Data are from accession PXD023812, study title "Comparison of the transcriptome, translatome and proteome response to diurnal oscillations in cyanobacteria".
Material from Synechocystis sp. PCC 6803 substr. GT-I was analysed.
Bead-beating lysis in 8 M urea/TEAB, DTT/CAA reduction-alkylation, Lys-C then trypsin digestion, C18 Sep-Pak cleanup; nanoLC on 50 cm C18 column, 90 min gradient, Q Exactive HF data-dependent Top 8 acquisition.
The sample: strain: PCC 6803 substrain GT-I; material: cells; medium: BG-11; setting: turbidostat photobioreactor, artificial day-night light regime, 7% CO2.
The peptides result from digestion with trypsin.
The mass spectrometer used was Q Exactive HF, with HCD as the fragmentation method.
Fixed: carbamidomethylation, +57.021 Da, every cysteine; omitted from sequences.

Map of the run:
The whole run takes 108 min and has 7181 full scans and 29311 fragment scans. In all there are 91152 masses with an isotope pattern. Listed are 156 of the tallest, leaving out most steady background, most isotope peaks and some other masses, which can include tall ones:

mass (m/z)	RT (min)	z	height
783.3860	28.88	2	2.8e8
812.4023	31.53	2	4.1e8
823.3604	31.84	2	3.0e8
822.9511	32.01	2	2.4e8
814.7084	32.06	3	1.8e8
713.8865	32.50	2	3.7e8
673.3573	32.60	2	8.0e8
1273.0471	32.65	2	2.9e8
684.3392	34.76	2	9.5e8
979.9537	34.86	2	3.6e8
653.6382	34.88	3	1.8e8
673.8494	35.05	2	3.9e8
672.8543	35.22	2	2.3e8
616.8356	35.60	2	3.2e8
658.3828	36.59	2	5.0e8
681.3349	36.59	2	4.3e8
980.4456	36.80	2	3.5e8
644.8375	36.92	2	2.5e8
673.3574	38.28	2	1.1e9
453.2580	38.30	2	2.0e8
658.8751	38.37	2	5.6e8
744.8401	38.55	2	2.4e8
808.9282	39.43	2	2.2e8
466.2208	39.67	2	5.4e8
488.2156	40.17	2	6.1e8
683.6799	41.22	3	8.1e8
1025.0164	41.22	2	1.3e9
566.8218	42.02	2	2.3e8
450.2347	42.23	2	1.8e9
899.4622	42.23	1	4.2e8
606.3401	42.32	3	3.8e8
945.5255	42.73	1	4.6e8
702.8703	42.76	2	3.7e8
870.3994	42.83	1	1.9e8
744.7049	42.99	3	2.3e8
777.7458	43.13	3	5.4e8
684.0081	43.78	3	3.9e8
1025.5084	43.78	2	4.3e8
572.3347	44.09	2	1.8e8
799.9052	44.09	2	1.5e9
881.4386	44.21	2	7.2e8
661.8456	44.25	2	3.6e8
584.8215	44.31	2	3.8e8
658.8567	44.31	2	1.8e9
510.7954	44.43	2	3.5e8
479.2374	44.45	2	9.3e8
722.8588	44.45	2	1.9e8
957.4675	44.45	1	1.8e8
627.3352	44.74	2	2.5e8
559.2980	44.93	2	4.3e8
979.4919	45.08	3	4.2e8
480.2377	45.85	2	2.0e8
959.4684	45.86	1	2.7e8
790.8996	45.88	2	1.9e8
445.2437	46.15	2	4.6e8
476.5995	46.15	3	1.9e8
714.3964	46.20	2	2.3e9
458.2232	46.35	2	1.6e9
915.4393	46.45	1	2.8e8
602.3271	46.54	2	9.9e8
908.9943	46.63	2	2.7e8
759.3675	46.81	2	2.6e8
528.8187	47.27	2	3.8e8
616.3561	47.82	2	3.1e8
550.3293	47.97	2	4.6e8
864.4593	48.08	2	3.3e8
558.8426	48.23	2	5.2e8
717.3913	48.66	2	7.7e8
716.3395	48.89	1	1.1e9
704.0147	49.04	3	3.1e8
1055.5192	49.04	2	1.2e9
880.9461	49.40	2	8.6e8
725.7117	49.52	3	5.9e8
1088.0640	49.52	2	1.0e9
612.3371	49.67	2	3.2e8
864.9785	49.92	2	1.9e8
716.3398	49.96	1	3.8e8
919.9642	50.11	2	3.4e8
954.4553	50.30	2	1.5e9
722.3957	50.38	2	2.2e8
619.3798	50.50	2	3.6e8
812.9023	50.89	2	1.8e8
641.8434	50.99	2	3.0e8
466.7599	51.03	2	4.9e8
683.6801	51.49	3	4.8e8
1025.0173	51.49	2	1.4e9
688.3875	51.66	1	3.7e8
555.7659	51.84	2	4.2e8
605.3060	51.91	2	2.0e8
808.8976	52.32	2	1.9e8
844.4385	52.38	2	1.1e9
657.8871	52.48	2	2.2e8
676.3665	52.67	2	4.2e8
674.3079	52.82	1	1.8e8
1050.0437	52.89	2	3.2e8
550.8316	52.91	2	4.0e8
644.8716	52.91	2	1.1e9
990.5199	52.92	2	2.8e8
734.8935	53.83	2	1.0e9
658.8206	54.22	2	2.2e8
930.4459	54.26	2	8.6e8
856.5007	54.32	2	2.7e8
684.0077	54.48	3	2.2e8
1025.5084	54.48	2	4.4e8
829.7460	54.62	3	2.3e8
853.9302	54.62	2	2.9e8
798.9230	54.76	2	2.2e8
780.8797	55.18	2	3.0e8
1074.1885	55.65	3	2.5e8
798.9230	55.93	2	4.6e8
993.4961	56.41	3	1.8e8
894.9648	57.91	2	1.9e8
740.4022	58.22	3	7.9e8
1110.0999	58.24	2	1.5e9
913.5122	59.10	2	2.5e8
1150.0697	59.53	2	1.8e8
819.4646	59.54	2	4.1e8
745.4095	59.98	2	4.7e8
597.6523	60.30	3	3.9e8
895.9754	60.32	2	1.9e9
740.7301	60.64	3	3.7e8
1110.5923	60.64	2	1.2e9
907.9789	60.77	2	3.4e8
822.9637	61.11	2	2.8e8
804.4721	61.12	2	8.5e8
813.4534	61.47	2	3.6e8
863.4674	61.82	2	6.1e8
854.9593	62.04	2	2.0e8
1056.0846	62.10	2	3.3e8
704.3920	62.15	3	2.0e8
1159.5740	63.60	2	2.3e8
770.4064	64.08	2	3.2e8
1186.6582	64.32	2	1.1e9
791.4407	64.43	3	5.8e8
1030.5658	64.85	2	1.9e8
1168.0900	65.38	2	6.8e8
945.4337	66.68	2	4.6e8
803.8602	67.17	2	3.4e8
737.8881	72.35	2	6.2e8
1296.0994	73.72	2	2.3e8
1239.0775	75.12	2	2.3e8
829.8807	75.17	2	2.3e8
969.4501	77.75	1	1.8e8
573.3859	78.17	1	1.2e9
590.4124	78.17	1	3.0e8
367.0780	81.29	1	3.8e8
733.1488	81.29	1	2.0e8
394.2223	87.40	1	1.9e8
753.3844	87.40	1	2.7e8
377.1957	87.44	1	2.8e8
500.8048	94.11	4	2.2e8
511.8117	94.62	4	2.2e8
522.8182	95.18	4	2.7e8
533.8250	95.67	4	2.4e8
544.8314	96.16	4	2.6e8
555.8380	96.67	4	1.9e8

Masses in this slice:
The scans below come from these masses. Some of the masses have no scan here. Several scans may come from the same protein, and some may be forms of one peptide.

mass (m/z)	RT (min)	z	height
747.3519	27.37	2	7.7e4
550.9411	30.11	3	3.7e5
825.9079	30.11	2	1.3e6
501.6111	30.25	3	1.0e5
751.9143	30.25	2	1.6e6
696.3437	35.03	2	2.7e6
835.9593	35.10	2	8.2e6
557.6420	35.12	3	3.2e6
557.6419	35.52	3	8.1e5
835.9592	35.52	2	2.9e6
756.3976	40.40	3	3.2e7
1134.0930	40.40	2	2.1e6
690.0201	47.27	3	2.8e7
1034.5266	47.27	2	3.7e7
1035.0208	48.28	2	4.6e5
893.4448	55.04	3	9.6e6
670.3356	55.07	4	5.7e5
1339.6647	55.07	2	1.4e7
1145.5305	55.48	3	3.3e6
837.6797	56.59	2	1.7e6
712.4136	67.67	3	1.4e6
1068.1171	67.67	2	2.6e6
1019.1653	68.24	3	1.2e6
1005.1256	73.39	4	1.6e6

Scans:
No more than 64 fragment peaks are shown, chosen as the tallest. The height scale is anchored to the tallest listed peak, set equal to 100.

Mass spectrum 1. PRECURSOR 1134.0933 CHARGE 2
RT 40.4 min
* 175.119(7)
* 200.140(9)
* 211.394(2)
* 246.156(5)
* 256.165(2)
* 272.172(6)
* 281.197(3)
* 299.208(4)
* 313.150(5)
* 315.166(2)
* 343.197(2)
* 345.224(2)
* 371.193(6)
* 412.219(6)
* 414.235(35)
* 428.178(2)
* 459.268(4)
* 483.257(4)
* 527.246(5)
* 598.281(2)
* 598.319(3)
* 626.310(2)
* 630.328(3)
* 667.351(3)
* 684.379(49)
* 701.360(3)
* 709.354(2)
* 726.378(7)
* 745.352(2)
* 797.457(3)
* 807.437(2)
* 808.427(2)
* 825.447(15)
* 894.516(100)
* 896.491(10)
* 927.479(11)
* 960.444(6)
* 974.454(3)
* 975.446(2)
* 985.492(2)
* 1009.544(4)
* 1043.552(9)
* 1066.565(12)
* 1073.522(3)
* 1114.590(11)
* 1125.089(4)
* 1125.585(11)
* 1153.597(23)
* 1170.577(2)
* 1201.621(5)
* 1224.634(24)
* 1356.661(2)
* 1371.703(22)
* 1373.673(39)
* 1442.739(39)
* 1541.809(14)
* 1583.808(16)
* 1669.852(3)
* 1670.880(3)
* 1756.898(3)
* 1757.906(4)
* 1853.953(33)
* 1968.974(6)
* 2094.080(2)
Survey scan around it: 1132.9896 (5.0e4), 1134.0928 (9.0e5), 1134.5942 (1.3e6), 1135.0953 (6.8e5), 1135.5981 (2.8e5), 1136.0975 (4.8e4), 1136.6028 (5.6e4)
Peak labels: 175.119 is y1 +R | 246.156 is y2 +A | 345.224 is y3 +V | 459.268 is y4 +N | 684.379 is y6 +PQ | 797.457 is y7 +I | 894.516 is y8 +P | 1009.544 is y9 +D | 1066.565 is y10 +G | 1153.597 is y11 +S | 1224.634 is y12 +A | 1371.703 is y13 +F | 1442.739 is y14 +A | 1541.809 is y15 +V | 1669.852 is y16 +Q | 1756.898 is y17 +S | 1853.953 is y18 +P | 927.479 is y18^2 | 1968.974 is y19 +D | 200.140 is b2 +AK | 299.208 is b3 +V | 414.235 is b4 +D | 598.319 is b6 +PS | 726.378 is b7 +Q | 825.447 is b8 +V | 896.491 is b9 +A | 1043.552 is b10 +F | 1114.590 is b11 +A | 1201.621 is b12 +S | 1373.673 is b14 +GD | 1583.808 is b16 +PI | 667.351 is y6-NH3 | 281.197 is b3-H2O | 709.354 is b7-NH3 | 807.437 is b8-H2O | 808.427 is b8-NH3 | 1125.089 is parent-H2O^2 | 1125.585 is parent-NH3^2 | 313.150 is int(PSQ) | 315.166 is int(SQV) | 343.197 is int(KVD) | 412.219 is int(PSQV) | 428.178 is int(DPSQ) | 483.257 is int(PSQVA) | 630.328 is int(PSQVAF) | 1757.906 is y17 M+1
Best hit: AKVDPSQVAFASGDPIPQNVAR
P(correct): 99%

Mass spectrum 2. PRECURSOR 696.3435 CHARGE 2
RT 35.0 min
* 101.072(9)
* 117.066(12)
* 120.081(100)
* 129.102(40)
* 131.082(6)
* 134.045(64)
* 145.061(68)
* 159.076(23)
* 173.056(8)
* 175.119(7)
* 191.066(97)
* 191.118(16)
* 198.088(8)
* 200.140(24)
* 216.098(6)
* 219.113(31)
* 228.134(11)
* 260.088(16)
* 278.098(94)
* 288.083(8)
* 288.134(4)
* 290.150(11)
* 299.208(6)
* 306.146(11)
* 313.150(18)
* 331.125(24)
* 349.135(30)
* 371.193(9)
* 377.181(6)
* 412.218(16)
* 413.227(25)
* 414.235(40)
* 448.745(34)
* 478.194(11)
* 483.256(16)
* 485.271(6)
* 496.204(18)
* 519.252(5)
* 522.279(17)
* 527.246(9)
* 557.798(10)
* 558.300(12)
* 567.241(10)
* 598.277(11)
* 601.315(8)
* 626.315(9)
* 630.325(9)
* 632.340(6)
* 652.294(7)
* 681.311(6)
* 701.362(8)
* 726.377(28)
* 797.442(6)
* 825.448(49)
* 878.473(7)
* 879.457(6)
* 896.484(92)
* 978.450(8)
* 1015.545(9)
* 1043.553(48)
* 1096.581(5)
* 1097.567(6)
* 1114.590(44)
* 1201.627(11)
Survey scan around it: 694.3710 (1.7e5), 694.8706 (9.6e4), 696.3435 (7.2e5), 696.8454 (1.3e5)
Against scan 1, the neutral mass is about 875.50 Da lighter. Shared peaks include that scan's b3, b4, b7, b8, b9, b10, b11 and b12. Moved by the same mass: that scan's y9 to 134.045 (y1 here), y10 to 191.066 (y2 here), y11 to 278.098 (y3 here), y12 to 349.135 (y4 here), y13 to 496.204 (y5 here).
Peak labels: 134.045 is y1 +D | 191.066 is y2 +G | 278.098 is y3 +S | 349.135 is y4 +A | 496.204 is y5 +F | 567.241 is y6 +A | 978.450 is y10 | 200.140 is b2 +AK | 299.208 is b3 +V | 414.235 is b4 +D | 726.377 is b7 +PSQ | 825.448 is b8 +V | 413.227 is b8^2 | 896.484 is b9 +A | 448.745 is b9^2 | 1043.553 is b10 +F | 522.279 is b10^2 | 1114.590 is b11 +A | 557.798 is b11^2 | 1201.627 is b12 +S | 601.315 is b12^2 | 173.056 is y2-H2O | 260.088 is y3-H2O | 331.125 is y4-H2O | 478.194 is y5-H2O | 878.473 is b9-H2O | 879.457 is b9-NH3 | 1096.581 is b11-H2O | 1097.567 is b11-NH3 | 117.066 is int(SG-CO) | 131.082 is int(AS-CO) | 145.061 is int(SG) | 159.076 is int(AS) | 191.118 is int(AF-CO) | 198.088 is int(SQ-H2O) | 216.098 is int(SQ) | 219.113 is int(AF) | 228.134 is int(QV) | 288.134 is int(FAS-H2O) | 290.150 is int(AFA) | 306.146 is int(FAS) | 313.150 is int(PSQ) | 377.181 is int(AFAS) | 412.218 is int(PSQV) | 483.256 is int(PSQVA) | 630.325 is int(PSQVAF) | 101.072 is imm. Q | 120.081 is imm. F | 558.300 is b11^2 M+1
Best hit: AKVDPSQVAFASGD
P(correct): 98%

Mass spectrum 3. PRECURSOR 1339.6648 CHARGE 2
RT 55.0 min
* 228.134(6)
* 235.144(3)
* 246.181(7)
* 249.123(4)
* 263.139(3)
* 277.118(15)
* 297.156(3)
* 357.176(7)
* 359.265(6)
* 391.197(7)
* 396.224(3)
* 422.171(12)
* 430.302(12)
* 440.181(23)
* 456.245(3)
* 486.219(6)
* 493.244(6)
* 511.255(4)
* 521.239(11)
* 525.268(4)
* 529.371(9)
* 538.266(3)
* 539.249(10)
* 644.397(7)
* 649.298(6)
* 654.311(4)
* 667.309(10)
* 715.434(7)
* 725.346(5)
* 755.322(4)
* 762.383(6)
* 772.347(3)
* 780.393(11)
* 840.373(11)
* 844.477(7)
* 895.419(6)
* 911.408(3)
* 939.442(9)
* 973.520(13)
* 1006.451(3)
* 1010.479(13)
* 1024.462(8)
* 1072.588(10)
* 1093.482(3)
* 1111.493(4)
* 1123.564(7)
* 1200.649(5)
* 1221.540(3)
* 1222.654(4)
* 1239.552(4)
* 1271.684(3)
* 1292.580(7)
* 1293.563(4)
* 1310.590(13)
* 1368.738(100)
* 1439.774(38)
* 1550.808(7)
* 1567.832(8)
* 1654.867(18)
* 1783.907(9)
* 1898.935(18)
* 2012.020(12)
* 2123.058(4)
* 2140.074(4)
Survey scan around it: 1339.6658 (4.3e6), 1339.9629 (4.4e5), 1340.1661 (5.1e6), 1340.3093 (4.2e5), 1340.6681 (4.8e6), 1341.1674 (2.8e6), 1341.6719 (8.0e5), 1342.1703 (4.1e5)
Peak labels: 246.181 is y2 +VK | 359.265 is y3 +I | 430.302 is y4 +A | 529.371 is y5 +V | 644.397 is y6 +D | 715.434 is y7 +A | 844.477 is y8 +E | 973.520 is y9 +E | 1072.588 is y10 +V | 1200.649 is y11 +Q | 1271.684 is y12 +A | 1368.738 is y13 +P | 1439.774 is y14 +A | 1567.832 is y15 +Q | 1654.867 is y16 +S | 1783.907 is y17 +E | 1898.935 is y18 +D | 2012.020 is y19 +L | 2140.074 is y20 +Q | 277.118 is b2 +EF | 440.181 is b3 +Y | 539.249 is b4 +V | 667.309 is b5 +Q | 780.393 is b6 +L | 895.419 is b7 +D | 1024.462 is b8 +E | 1111.493 is b9 +S | 1239.552 is b10 +Q | 1310.590 is b11 +A | 1550.808 is y15-NH3 | 2123.058 is y20-NH3 | 422.171 is b3-H2O | 521.239 is b4-H2O | 649.298 is b5-H2O | 762.383 is b6-H2O | 1006.451 is b8-H2O | 1093.482 is b9-H2O | 1221.540 is b10-H2O | 1292.580 is b11-H2O | 1293.563 is b11-NH3 | 249.123 is a2 | 511.255 is a4 | 228.134 is int(VQ) | 235.144 is int(YV-CO) | 263.139 is int(YV) | 297.156 is int(QAP) | 357.176 is int(QLD) | 391.197 is int(YVQ) | 396.224 is int(PAQV) | 456.245 is int(VQLD) | 486.219 is int(QLDE) | 525.268 is int(PAQVE) | 538.266 is int(FYVQ) | 654.311 is int(PAQVEE)
Best hit: EFYVQLDESQAPAQVEEADVAIVK
P(correct): 99%

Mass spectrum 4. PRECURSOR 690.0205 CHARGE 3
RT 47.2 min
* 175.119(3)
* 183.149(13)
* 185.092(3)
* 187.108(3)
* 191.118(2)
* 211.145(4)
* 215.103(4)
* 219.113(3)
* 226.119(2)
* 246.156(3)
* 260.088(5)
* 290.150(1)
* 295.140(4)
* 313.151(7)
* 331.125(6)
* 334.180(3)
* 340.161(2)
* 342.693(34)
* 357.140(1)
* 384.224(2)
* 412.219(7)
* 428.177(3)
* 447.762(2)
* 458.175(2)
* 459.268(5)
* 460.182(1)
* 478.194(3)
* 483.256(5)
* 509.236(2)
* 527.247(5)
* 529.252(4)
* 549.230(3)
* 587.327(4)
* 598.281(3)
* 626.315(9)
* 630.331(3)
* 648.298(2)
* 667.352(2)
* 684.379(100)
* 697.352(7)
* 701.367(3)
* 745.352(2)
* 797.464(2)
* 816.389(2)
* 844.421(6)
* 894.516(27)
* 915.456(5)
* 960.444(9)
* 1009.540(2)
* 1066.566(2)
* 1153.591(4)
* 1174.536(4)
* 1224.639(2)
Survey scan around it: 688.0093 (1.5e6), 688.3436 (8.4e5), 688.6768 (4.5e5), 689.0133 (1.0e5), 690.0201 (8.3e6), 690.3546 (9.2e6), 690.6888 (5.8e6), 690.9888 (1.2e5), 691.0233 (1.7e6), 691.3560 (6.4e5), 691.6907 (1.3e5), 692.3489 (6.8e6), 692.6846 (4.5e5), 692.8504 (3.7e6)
Against scan 1, this peptide measures about 199.13 Da lighter. Recurring here: that scan's y4, y6, y7, y8, y9, y10, y11 and y12. Moved by the same mass: that scan's b4 to 215.103 (b2 here), b7 to 527.247 (b5 here), b8 to 626.315 (b6 here), b9 to 697.352 (b7 here), b10 to 844.421 (b8 here).
Peak labels: 175.119 is y1 +R | 246.156 is y2 +A | 459.268 is y4 +NV | 587.327 is y5 +Q | 684.379 is y6 +P | 342.693 is y6^2 | 797.464 is y7 +I | 894.516 is y8 +P | 447.762 is y8^2 | 1009.540 is y9 +D | 1066.566 is y10 +G | 1153.591 is y11 +S | 1224.639 is y12 +A | 215.103 is b2 +VD | 527.247 is b5 +PSQ | 626.315 is b6 +V | 697.352 is b7 +A | 844.421 is b8 +F | 915.456 is b9 +A | 1174.536 is b12 +SGD | 667.352 is y6-NH3 | 334.180 is y6-NH3^2 | 509.236 is b5-H2O | 187.108 is a2 | 183.149 is int(PI-CO) | 185.092 is int(PS) | 191.118 is int(AF-CO) | 211.145 is int(PI) | 219.113 is int(AF) | 226.119 is int(PQ) | 260.088 is int(SGD) | 290.150 is int(AFA) | 295.140 is int(PSQ-H2O) | 313.151 is int(PSQ) | 331.125 is int(ASGD) | 340.161 is int(PQN) | 357.140 is int(SGDP) | 412.219 is int(PSQV) | 428.177 is int(DPSQ) | 483.256 is int(PSQVA)
Best hit: VDPSQVAFASGDPIPQNVAR
P(correct): 99%

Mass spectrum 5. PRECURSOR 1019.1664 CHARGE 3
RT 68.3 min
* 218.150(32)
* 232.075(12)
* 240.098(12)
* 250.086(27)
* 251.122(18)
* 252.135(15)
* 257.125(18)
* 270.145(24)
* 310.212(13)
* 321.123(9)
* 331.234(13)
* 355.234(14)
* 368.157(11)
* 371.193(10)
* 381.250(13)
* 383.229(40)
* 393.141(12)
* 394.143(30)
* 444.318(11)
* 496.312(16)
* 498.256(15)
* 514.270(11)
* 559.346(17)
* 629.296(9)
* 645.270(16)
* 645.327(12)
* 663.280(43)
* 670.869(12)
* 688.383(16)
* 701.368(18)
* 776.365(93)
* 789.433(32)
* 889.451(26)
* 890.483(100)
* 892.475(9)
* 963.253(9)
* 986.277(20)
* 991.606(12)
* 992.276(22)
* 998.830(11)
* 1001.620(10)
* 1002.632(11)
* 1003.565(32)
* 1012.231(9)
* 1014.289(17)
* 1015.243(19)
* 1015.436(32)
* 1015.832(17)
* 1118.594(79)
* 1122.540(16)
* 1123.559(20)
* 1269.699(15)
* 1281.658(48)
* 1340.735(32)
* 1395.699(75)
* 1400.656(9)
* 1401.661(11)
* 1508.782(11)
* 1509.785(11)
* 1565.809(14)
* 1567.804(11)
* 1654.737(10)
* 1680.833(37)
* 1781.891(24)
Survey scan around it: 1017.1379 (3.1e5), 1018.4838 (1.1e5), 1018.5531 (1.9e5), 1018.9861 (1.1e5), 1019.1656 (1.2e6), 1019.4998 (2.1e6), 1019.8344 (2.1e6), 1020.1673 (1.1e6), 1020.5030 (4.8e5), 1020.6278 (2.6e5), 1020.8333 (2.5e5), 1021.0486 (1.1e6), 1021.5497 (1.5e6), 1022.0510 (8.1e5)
Peak labels: 218.150 is y2 +AK | 331.234 is y3 +I | 444.318 is y4 +L | 559.346 is y5 +D | 688.383 is y6 +E | 789.433 is y7 +T | 890.483 is y8 +T | 1003.565 is y9 +I | 1118.594 is y10 +D | 1281.658 is y11 +Y | 1395.699 is y12 +N | 1508.782 is y13 +I | 1565.809 is y14 +G | 1680.833 is y15 +N(deam) | 1781.891 is y16 +T | 394.143 is b3 +MFD | 663.280 is b6 +PTA | 776.365 is b7 +I | 889.451 is b8 +I | 645.270 is b6-H2O | 251.122 is a2 | 252.135 is int(PTA-H2O) | 257.125 is int(QQ) | 270.145 is int(PTA) | 371.193 is int(IEQ) | 383.229 is int(PTAI) | 393.141 is int(NYD) | 496.312 is int(PTAII) | 1509.785 is y13 M+1
Best hit: MFDPTAIIEQQTN(deam)GINYDITTEDLIAK
P(correct): 90%

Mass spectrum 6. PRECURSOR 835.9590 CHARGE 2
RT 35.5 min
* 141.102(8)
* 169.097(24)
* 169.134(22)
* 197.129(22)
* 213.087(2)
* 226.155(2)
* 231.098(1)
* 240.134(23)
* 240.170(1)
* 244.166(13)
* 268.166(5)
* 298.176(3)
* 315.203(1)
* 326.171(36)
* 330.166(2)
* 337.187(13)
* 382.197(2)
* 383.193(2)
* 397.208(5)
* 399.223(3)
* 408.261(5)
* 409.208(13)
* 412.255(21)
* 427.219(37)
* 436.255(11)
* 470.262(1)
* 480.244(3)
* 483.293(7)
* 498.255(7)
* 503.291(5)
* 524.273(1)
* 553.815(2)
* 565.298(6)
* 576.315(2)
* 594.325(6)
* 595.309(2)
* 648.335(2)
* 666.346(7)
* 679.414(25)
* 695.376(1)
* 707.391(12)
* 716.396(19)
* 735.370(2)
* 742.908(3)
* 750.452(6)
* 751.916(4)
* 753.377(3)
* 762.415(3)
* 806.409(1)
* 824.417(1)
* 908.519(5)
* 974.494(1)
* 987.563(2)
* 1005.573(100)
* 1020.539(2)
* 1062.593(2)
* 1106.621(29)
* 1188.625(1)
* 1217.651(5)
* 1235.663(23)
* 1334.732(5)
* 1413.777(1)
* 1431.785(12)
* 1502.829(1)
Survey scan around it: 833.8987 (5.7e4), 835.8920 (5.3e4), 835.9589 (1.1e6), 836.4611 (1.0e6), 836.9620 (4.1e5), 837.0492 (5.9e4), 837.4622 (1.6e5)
Peak labels: 244.166 is y2 +PK | 315.203 is y3 +A | 412.255 is y4 +P | 483.293 is y5 +A | 679.414 is y7 +PV | 750.452 is y8 +A | 908.519 is y10 +AS | 1005.573 is y11 +P | 503.291 is y11^2 | 1106.621 is y12 +T | 553.815 is y12^2 | 1235.663 is y13 +E | 1334.732 is y14 +V | 1431.785 is y15 +P | 716.396 is y15^2 | 1502.829 is y16 +A | 751.916 is y16^2 | 169.097 is b2 +(+26)-AA | 240.134 is b3 +A | 337.187 is b4 +P | 436.255 is b5 +V | 565.298 is b6 +E | 666.346 is b7 +T | 1188.625 is b13 | 226.155 is y2-H2O | 298.176 is y3-NH3 | 987.563 is y11-H2O | 1217.651 is y13-H2O | 1413.777 is y15-H2O | 707.391 is y15-H2O^2 | 742.908 is y16-H2O^2 | 648.335 is b7-H2O | 974.494 is b11-H2O | 141.102 is a2 | 408.261 is a5 | 169.134 is int(PV-CO) | 197.129 is int(PV) | 213.087 is int(ET-H2O) | 231.098 is int(ET) | 268.166 is int(APV) | 326.171 is int(PVE) | 330.166 is int(VET) | 397.208 is int(APVE) | 427.219 is int(PVET) | 524.273 is int(PVETP) | 595.309 is int(PVETPA)
Best hit: (+26)-AAAPVETPASAPVAPAPK
P(correct): 85%

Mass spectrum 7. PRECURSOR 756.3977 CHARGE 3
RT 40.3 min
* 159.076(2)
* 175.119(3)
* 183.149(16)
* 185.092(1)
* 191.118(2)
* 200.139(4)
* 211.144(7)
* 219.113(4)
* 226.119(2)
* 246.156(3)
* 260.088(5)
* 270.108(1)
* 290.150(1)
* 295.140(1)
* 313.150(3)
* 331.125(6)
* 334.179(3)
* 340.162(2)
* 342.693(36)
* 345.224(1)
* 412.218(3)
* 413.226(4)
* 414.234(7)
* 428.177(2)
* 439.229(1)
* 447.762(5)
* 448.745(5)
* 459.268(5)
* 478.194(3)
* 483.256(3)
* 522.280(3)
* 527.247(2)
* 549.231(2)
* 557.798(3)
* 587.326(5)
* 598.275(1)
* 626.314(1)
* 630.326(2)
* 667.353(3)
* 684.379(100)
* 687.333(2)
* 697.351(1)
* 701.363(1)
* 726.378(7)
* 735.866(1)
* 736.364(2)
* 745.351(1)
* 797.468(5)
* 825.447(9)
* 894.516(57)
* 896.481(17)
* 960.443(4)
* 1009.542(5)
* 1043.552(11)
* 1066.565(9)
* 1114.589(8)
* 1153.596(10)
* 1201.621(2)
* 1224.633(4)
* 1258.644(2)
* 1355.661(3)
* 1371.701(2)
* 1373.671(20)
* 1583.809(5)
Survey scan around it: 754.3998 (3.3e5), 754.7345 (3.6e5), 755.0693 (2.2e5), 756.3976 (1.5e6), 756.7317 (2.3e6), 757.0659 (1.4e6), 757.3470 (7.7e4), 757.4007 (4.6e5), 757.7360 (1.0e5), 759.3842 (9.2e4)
The same neutral mass as scan 1, at another charge and at about the same time. The peaks in common include scan 1's y6, y7, y8, y9, y10, y11, y12 and y13.
Peak labels: 175.119 is y1 +R | 246.156 is y2 +A | 345.224 is y3 +V | 459.268 is y4 +N | 587.326 is y5 +Q | 684.379 is y6 +P | 342.693 is y6^2 | 797.468 is y7 +I | 894.516 is y8 +P | 447.762 is y8^2 | 1009.542 is y9 +D | 1066.565 is y10 +G | 1153.596 is y11 +S | 1224.633 is y12 +A | 1371.701 is y13 +F | 200.139 is b2 +AK | 414.234 is b4 +VD | 726.378 is b7 +PSQ | 825.447 is b8 +V | 413.226 is b8^2 | 896.481 is b9 +A | 448.745 is b9^2 | 1043.552 is b10 +F | 522.280 is b10^2 | 1114.589 is b11 +A | 557.798 is b11^2 | 1201.621 is b12 +S | 1258.644 is b13 +G | 1373.671 is b14 +D | 687.333 is b14^2 | 735.866 is b15^2 +P | 1583.809 is b16 +I | 667.353 is y6-NH3 | 334.179 is y6-NH3^2 | 1355.661 is b14-H2O | 159.076 is int(AS) | 183.149 is int(PI-CO) | 185.092 is int(PS) | 191.118 is int(AF-CO) | 211.144 is int(PI) | 219.113 is int(AF) | 226.119 is int(PQ) | 260.088 is int(SGD) | 270.108 is int(GDP) | 290.150 is int(AFA) | 295.140 is int(PSQ-H2O) | 313.150 is int(PSQ) | 331.125 is int(ASGD) | 340.162 is int(PQN) | 412.218 is int(PSQV) | 428.177 is int(DPSQ) | 439.229 is int(PQNV) | 483.256 is int(PSQVA) | 630.326 is int(PSQVAF) | 736.364 is b15^2 M+1
Best hit: AKVDPSQVAFASGDPIPQNVAR
P(correct): 99%

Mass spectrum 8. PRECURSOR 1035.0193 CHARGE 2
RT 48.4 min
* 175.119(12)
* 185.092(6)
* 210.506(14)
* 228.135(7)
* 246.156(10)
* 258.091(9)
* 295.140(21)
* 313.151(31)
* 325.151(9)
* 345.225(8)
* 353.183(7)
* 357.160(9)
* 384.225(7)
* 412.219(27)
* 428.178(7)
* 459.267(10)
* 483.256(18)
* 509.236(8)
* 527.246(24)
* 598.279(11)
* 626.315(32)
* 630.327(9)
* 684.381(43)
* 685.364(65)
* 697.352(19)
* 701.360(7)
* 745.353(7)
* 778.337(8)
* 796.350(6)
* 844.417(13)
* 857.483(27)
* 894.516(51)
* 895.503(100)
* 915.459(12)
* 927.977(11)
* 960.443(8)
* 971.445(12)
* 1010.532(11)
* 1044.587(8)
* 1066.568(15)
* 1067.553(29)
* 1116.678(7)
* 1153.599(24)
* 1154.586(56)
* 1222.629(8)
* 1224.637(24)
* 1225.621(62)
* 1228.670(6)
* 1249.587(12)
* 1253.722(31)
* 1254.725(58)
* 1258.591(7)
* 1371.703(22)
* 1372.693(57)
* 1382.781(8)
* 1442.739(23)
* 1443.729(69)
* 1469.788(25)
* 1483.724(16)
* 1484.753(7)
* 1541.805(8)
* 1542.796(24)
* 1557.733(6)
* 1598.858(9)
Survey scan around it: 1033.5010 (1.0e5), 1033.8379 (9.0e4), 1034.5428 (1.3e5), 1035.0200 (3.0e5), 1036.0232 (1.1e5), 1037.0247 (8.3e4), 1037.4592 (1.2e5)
Compared with scan 4, the neutral mass is about 0.98 Da heavier. Shared peaks include scan 4's b5, b6, b7, b8, b9, y1, y2 and y4. Shifted by that mass: scan 4's y6 to 685.364, y8 to 895.503, y9 to 1010.532, y10 to 1067.553, y11 to 1154.586.
Peak labels: 175.119 is y1 +R | 246.156 is y2 +A | 345.225 is y3 +V | 459.267 is y4 +N | 685.364 is y6 +PQ(deam) | 895.503 is y8 +PI | 1010.532 is y9 +D | 1067.553 is y10 +G | 1154.586 is y11 +S | 1225.621 is y12 +A | 1372.693 is y13 +F | 1443.729 is y14 +A | 1542.796 is y15 +V | 927.977 is y18^2 +PSQ | 527.246 is b5 | 626.315 is b6 +V | 697.352 is b7 +A | 844.417 is b8 +F | 915.459 is b9 +A | 509.236 is b5-H2O | 185.092 is int(PS) | 228.135 is int(QV) | 295.140 is int(PSQ-H2O) | 313.151 is int(PSQ) | 412.219 is int(PSQV) | 428.178 is int(DPSQ) | 483.256 is int(PSQVA) | 630.327 is int(PSQVAF)
Best hit: VDPSQVAFASGDPIPQ(deam)NVAR
P(correct): 60%
Also possible: VDPSQVAFASGDPIPQN(deam)VAR, 35%
The peaks do not settle the modification site.

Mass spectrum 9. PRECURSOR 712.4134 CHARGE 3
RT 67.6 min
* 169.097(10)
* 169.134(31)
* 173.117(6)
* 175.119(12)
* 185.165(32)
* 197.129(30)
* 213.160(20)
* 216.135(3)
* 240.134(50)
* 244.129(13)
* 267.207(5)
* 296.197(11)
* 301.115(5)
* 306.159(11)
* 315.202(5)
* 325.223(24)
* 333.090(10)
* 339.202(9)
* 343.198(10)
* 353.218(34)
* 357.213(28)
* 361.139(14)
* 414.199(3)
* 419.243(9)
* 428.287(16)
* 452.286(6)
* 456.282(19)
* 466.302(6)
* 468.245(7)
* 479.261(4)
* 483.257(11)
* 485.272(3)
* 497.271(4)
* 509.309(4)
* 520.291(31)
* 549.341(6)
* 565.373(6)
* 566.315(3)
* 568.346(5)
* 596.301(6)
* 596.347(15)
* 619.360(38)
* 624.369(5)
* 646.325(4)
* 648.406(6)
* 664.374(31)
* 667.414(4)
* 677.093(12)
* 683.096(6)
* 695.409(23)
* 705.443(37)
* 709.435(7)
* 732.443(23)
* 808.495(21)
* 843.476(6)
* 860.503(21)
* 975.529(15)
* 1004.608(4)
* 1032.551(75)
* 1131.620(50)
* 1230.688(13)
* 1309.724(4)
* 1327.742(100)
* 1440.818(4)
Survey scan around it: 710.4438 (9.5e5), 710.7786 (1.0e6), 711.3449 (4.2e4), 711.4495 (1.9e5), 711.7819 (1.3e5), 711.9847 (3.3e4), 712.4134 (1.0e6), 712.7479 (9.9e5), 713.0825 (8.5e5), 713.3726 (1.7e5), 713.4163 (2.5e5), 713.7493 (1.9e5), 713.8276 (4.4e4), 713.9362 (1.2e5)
Peak labels: 175.119 is y1 +R | 306.159 is y2 +M | 419.243 is y3 +L | 520.291 is y4 +T | 619.360 is y5 +V | 732.443 is y6 +L | 860.503 is y7 +Q | 975.529 is y8 +D | 1032.551 is y9 +G | 1131.620 is y10 +V | 566.315 is y10^2 | 1230.688 is y11 +V | 1327.742 is y12 +P | 664.374 is y12^2 | 1440.818 is y13 +I | 213.160 is b2 +IV | 357.213 is b4 +SG | 456.282 is b5 +V | 624.369 is b7 +PA | 695.409 is b8 +A | 808.495 is b9 +I | 1004.608 is b11 +PV | 843.476 is y7-NH3 | 479.261 is y8-H2O^2 | 1309.724 is y12-H2O | 339.202 is b4-H2O | 185.165 is a2 | 428.287 is a5 | 667.414 is a8 | 169.097 is int(PA) | 169.134 is int(VP-CO) | 197.129 is int(VP) | 240.134 is int(PAA) | 244.129 is int(VSG) | 296.197 is int(PVV) | 301.115 is int(GDQ) | 343.198 is int(VSGV) | 353.218 is int(PAAI) | 414.199 is int(GDQL) | 468.245 is int(PVVGD) | 549.341 is int(PAAIPV) | 596.301 is int(PVVGDQ)
Best hit: IVSGVPAAIPVVGDQLVTLMR
P(correct): 99%

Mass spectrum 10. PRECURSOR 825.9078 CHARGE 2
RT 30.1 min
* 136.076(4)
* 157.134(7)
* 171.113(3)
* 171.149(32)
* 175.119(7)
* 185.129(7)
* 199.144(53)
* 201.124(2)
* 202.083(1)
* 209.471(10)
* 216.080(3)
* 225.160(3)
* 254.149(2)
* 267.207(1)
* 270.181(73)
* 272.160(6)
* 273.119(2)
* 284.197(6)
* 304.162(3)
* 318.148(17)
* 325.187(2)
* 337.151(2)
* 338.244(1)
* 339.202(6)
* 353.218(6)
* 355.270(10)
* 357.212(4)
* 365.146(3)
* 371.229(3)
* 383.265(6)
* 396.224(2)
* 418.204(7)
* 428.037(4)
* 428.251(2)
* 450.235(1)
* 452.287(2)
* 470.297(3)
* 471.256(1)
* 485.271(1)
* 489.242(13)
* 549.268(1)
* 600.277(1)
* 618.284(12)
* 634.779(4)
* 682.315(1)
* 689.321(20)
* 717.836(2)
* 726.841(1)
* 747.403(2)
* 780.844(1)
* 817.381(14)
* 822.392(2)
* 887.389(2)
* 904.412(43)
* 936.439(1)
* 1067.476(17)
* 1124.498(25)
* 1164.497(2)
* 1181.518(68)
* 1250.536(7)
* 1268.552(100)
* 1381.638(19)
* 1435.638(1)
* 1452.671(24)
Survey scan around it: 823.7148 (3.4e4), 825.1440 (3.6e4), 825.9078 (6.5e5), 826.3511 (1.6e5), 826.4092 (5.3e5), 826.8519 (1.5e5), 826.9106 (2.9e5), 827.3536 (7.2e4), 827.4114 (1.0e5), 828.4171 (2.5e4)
Peak labels: 175.119 is y1 +R | 304.162 is y2 +E | 418.204 is y3 +N | 489.242 is y4 +A | 618.284 is y5 +E | 689.321 is y6 +A | 817.381 is y7 +Q | 904.412 is y8 +S | 1067.476 is y9 +Y | 1124.498 is y10 +G | 1181.518 is y11 +G | 1268.552 is y12 +S | 634.779 is y12^2 | 1381.638 is y13 +L | 1452.671 is y14 +A | 726.841 is y14^2 | 199.144 is b2 +VV | 270.181 is b3 +A | 383.265 is b4 +L | 470.297 is b5 +S | 747.403 is b8 +GGY | 600.277 is y5-H2O | 887.389 is y8-NH3 | 1164.497 is y11-NH3 | 1250.536 is y12-H2O | 682.315 is y13-H2O^2 | 1435.638 is y14-NH3 | 717.836 is y14-H2O^2 | 452.287 is b5-H2O | 171.149 is a2 | 355.270 is a4 | 157.134 is int(AL-CO) | 171.113 is int(VA) | 185.129 is int(AL) | 201.124 is int(LS) | 202.083 is int(SGG) | 254.149 is int(ALS-H2O) | 272.160 is int(ALS) | 284.197 is int(VAL) | 365.146 is int(SGGY) | 371.229 is int(VALS) | 136.076 is imm. Y
Best hit: VVALSGGYSQAEANER
P(correct): 99%

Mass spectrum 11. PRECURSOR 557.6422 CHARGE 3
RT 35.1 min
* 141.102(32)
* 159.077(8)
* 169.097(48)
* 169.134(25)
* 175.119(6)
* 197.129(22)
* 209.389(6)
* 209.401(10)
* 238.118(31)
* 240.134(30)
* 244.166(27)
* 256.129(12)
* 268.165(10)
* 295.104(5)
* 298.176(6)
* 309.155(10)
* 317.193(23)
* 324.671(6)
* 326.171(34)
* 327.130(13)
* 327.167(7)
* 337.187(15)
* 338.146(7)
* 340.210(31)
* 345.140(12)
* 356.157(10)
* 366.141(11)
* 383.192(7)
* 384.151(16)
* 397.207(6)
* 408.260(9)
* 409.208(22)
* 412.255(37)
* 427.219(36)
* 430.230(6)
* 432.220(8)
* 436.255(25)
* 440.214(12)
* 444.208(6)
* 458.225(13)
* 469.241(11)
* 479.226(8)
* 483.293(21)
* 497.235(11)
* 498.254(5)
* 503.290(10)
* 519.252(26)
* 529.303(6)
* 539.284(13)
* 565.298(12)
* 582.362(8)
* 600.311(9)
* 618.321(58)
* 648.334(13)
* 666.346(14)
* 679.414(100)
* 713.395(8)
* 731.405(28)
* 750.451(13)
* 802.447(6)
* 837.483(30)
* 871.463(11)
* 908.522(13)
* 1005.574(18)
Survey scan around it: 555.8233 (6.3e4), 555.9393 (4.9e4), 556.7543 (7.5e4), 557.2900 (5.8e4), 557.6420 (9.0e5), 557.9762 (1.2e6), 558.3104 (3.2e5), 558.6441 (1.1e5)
Same neutral mass as scan 6, at another charge and at about the same time. The peaks in common include scan 6's y2, y4, y5, y7, y8, y10, y11 and y11^2.
Peak labels: 244.166 is y2 +PK | 412.255 is y4 +PA | 483.293 is y5 +A | 582.362 is y6 +V | 679.414 is y7 +P | 340.210 is y7^2 | 750.451 is y8 +A | 837.483 is y9 +S | 908.522 is y10 +A | 1005.574 is y11 +P | 503.290 is y11^2 | 169.097 is b2 +(+26)-AA | 240.134 is b3 +A | 337.187 is b4 +P | 436.255 is b5 +V | 565.298 is b6 +E | 666.346 is b7 +T | 298.176 is y3-NH3 | 648.334 is b7-H2O | 141.102 is a2 | 408.260 is a5 | 159.077 is int(AS) | 169.134 is int(PV-CO) | 197.129 is int(PV) | 238.118 is int(PAS-H2O) | 256.129 is int(PAS) | 268.165 is int(APV) | 326.171 is int(PVE) | 327.167 is int(PASA) | 397.207 is int(APVE) | 427.219 is int(PVET)
Best hit: (+26)-AAAPVETPASAPVAPAPK
P(correct): 90%

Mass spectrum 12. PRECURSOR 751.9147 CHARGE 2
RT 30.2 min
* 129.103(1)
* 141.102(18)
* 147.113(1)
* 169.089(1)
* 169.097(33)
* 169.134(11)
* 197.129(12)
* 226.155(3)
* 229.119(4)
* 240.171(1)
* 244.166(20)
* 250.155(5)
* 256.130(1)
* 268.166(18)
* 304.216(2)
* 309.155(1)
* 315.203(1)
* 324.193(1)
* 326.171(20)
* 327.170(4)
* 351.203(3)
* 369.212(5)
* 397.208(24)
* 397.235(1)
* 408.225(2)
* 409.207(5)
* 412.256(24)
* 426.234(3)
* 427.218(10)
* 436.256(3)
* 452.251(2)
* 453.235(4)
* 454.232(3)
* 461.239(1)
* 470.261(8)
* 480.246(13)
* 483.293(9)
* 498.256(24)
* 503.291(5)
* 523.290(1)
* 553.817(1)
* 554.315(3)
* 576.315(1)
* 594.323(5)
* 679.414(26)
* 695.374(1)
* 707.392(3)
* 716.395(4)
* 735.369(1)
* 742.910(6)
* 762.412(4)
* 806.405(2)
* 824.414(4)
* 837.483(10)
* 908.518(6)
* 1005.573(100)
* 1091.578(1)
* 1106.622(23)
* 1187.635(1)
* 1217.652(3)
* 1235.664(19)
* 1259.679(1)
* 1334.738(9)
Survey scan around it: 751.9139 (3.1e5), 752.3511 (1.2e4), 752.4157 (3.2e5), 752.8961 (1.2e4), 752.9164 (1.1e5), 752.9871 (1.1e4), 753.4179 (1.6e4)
Compared with scan 6, the neutral mass is about 168.09 Da lighter. Shared peaks include scan 6's y10, y11, y11^2, y12, y12^2, y13, y14 and y15^2. Moved by the same mass: that scan's b4 to 169.097 (b2 here), b5 to 268.166 (b3 here), b6 to 397.208 (b4 here), b7 to 498.256 (b5 here).
Peak labels: 147.113 is y1 +K | 244.166 is y2 +P | 315.203 is y3 +A | 412.256 is y4 +P | 483.293 is y5 +A | 679.414 is y7 +PV | 837.483 is y9 +SA | 908.518 is y10 +A | 1005.573 is y11 +P | 503.291 is y11^2 | 1106.622 is y12 +T | 553.817 is y12^2 | 1235.664 is y13 +E | 1334.738 is y14 +V | 716.395 is y15^2 +P | 169.097 is b2 +AP | 268.166 is b3 +V | 397.208 is b4 +E | 498.256 is b5 +T | 824.414 is b9 | 1091.578 is b12 +PVA | 129.103 is y1-H2O | 226.155 is y2-H2O | 1217.652 is y13-H2O | 707.392 is y15-H2O^2 | 250.155 is b3-H2O | 480.246 is b5-H2O | 735.369 is b8-H2O | 806.405 is b9-H2O | 141.102 is a2 | 240.171 is a3 | 369.212 is a4 | 470.261 is a5 | 742.910 is parent-H2O^2 | 169.134 is int(PV-CO) | 197.129 is int(PV) | 229.119 is int(VE) | 256.130 is int(PAS) | 326.171 is int(PVE) | 427.218 is int(PVET) | 436.256 is int(PVAPA) | 523.290 is int(PASAPV)
Best hit: APVETPASAPVAPAPK
P(correct): 99%

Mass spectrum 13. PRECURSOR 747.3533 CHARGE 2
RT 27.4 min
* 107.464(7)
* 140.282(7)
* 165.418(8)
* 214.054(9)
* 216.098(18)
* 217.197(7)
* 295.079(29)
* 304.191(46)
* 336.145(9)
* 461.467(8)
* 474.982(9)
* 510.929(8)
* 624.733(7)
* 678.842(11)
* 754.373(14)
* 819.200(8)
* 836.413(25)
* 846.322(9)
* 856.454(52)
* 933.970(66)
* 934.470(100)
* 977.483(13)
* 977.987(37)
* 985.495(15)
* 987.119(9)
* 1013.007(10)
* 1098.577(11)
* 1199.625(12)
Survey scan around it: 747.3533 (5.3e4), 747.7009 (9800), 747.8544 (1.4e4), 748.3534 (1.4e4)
Peak labels: 856.454 is y7 | 985.495 is y8 +E | 1098.577 is y9 +L | 1199.625 is y10 +T | 295.079 is b2 +M(ox)M(ox)
Best hit: M(ox)M(ox)TLEPNQEQLK
P(correct): 90%

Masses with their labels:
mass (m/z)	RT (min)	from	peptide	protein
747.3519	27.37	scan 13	M(ox)M(ox)TLEPNQEQLK	fda
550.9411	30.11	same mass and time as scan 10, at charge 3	VVALSGGYSQAEANER	fda
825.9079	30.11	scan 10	VVALSGGYSQAEANER	fda
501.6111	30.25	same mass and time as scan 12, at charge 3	APVETPASAPVAPAPK	Sll1873 protein (P74135)
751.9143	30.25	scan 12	APVETPASAPVAPAPK	Sll1873 protein (P74135)
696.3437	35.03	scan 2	AKVDPSQVAFASGD	Sll1873 protein (P74135)
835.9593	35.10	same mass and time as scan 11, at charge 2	(+26)-AAAPVETPASAPVAPAPK	Sll1873 protein (P74135)
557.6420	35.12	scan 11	(+26)-AAAPVETPASAPVAPAPK	Sll1873 protein (P74135)
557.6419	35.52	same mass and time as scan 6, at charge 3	(+26)-AAAPVETPASAPVAPAPK	Sll1873 protein (P74135)
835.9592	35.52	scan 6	(+26)-AAAPVETPASAPVAPAPK	Sll1873 protein (P74135)
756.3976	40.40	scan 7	AKVDPSQVAFASGDPIPQNVAR	Sll1873 protein (P74135)
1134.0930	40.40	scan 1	AKVDPSQVAFASGDPIPQNVAR	Sll1873 protein (P74135)
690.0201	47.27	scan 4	VDPSQVAFASGDPIPQNVAR	Sll1873 protein (P74135)
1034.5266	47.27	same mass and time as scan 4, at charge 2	VDPSQVAFASGDPIPQNVAR	Sll1873 protein (P74135)
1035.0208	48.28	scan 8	VDPSQVAFASGDPIPQ(deam)NVAR (site uncertain)	Sll1873 protein (P74135)
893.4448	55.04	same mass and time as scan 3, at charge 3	EFYVQLDESQAPAQVEEADVAIVK	Sll1873 protein (P74135)
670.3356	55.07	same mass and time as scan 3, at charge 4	EFYVQLDESQAPAQVEEADVAIVK	Sll1873 protein (P74135)
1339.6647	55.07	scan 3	EFYVQLDESQAPAQVEEADVAIVK	Sll1873 protein (P74135)
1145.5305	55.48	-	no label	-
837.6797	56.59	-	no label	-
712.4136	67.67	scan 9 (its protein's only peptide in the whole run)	IVSGVPAAIPVVGDQLVTLMR	petB (rests on one peptide)
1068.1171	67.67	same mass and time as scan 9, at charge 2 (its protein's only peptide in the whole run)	IVSGVPAAIPVVGDQLVTLMR	petB (rests on one peptide)
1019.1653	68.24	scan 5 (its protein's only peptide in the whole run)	MFDPTAIIEQQTN(deam)GINYDITTEDLIAK	Sll0614 protein (Q79F24) (rests on one peptide)
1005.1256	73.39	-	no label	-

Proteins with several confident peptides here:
- Scans 1, 2, 3, 4, 6, 7, 8, 11 and 12: 6 peptides of Sll1873 protein (sll1873, P74135). These scans cover residues 11-34 and 61-100 of its 121 residues.
- Scans 10 and 13: 2 peptides of Fructose-bisphosphate aldolase class 1 (fda, P74309). These scans cover residues 1-12 and 240-255 of its 300 residues.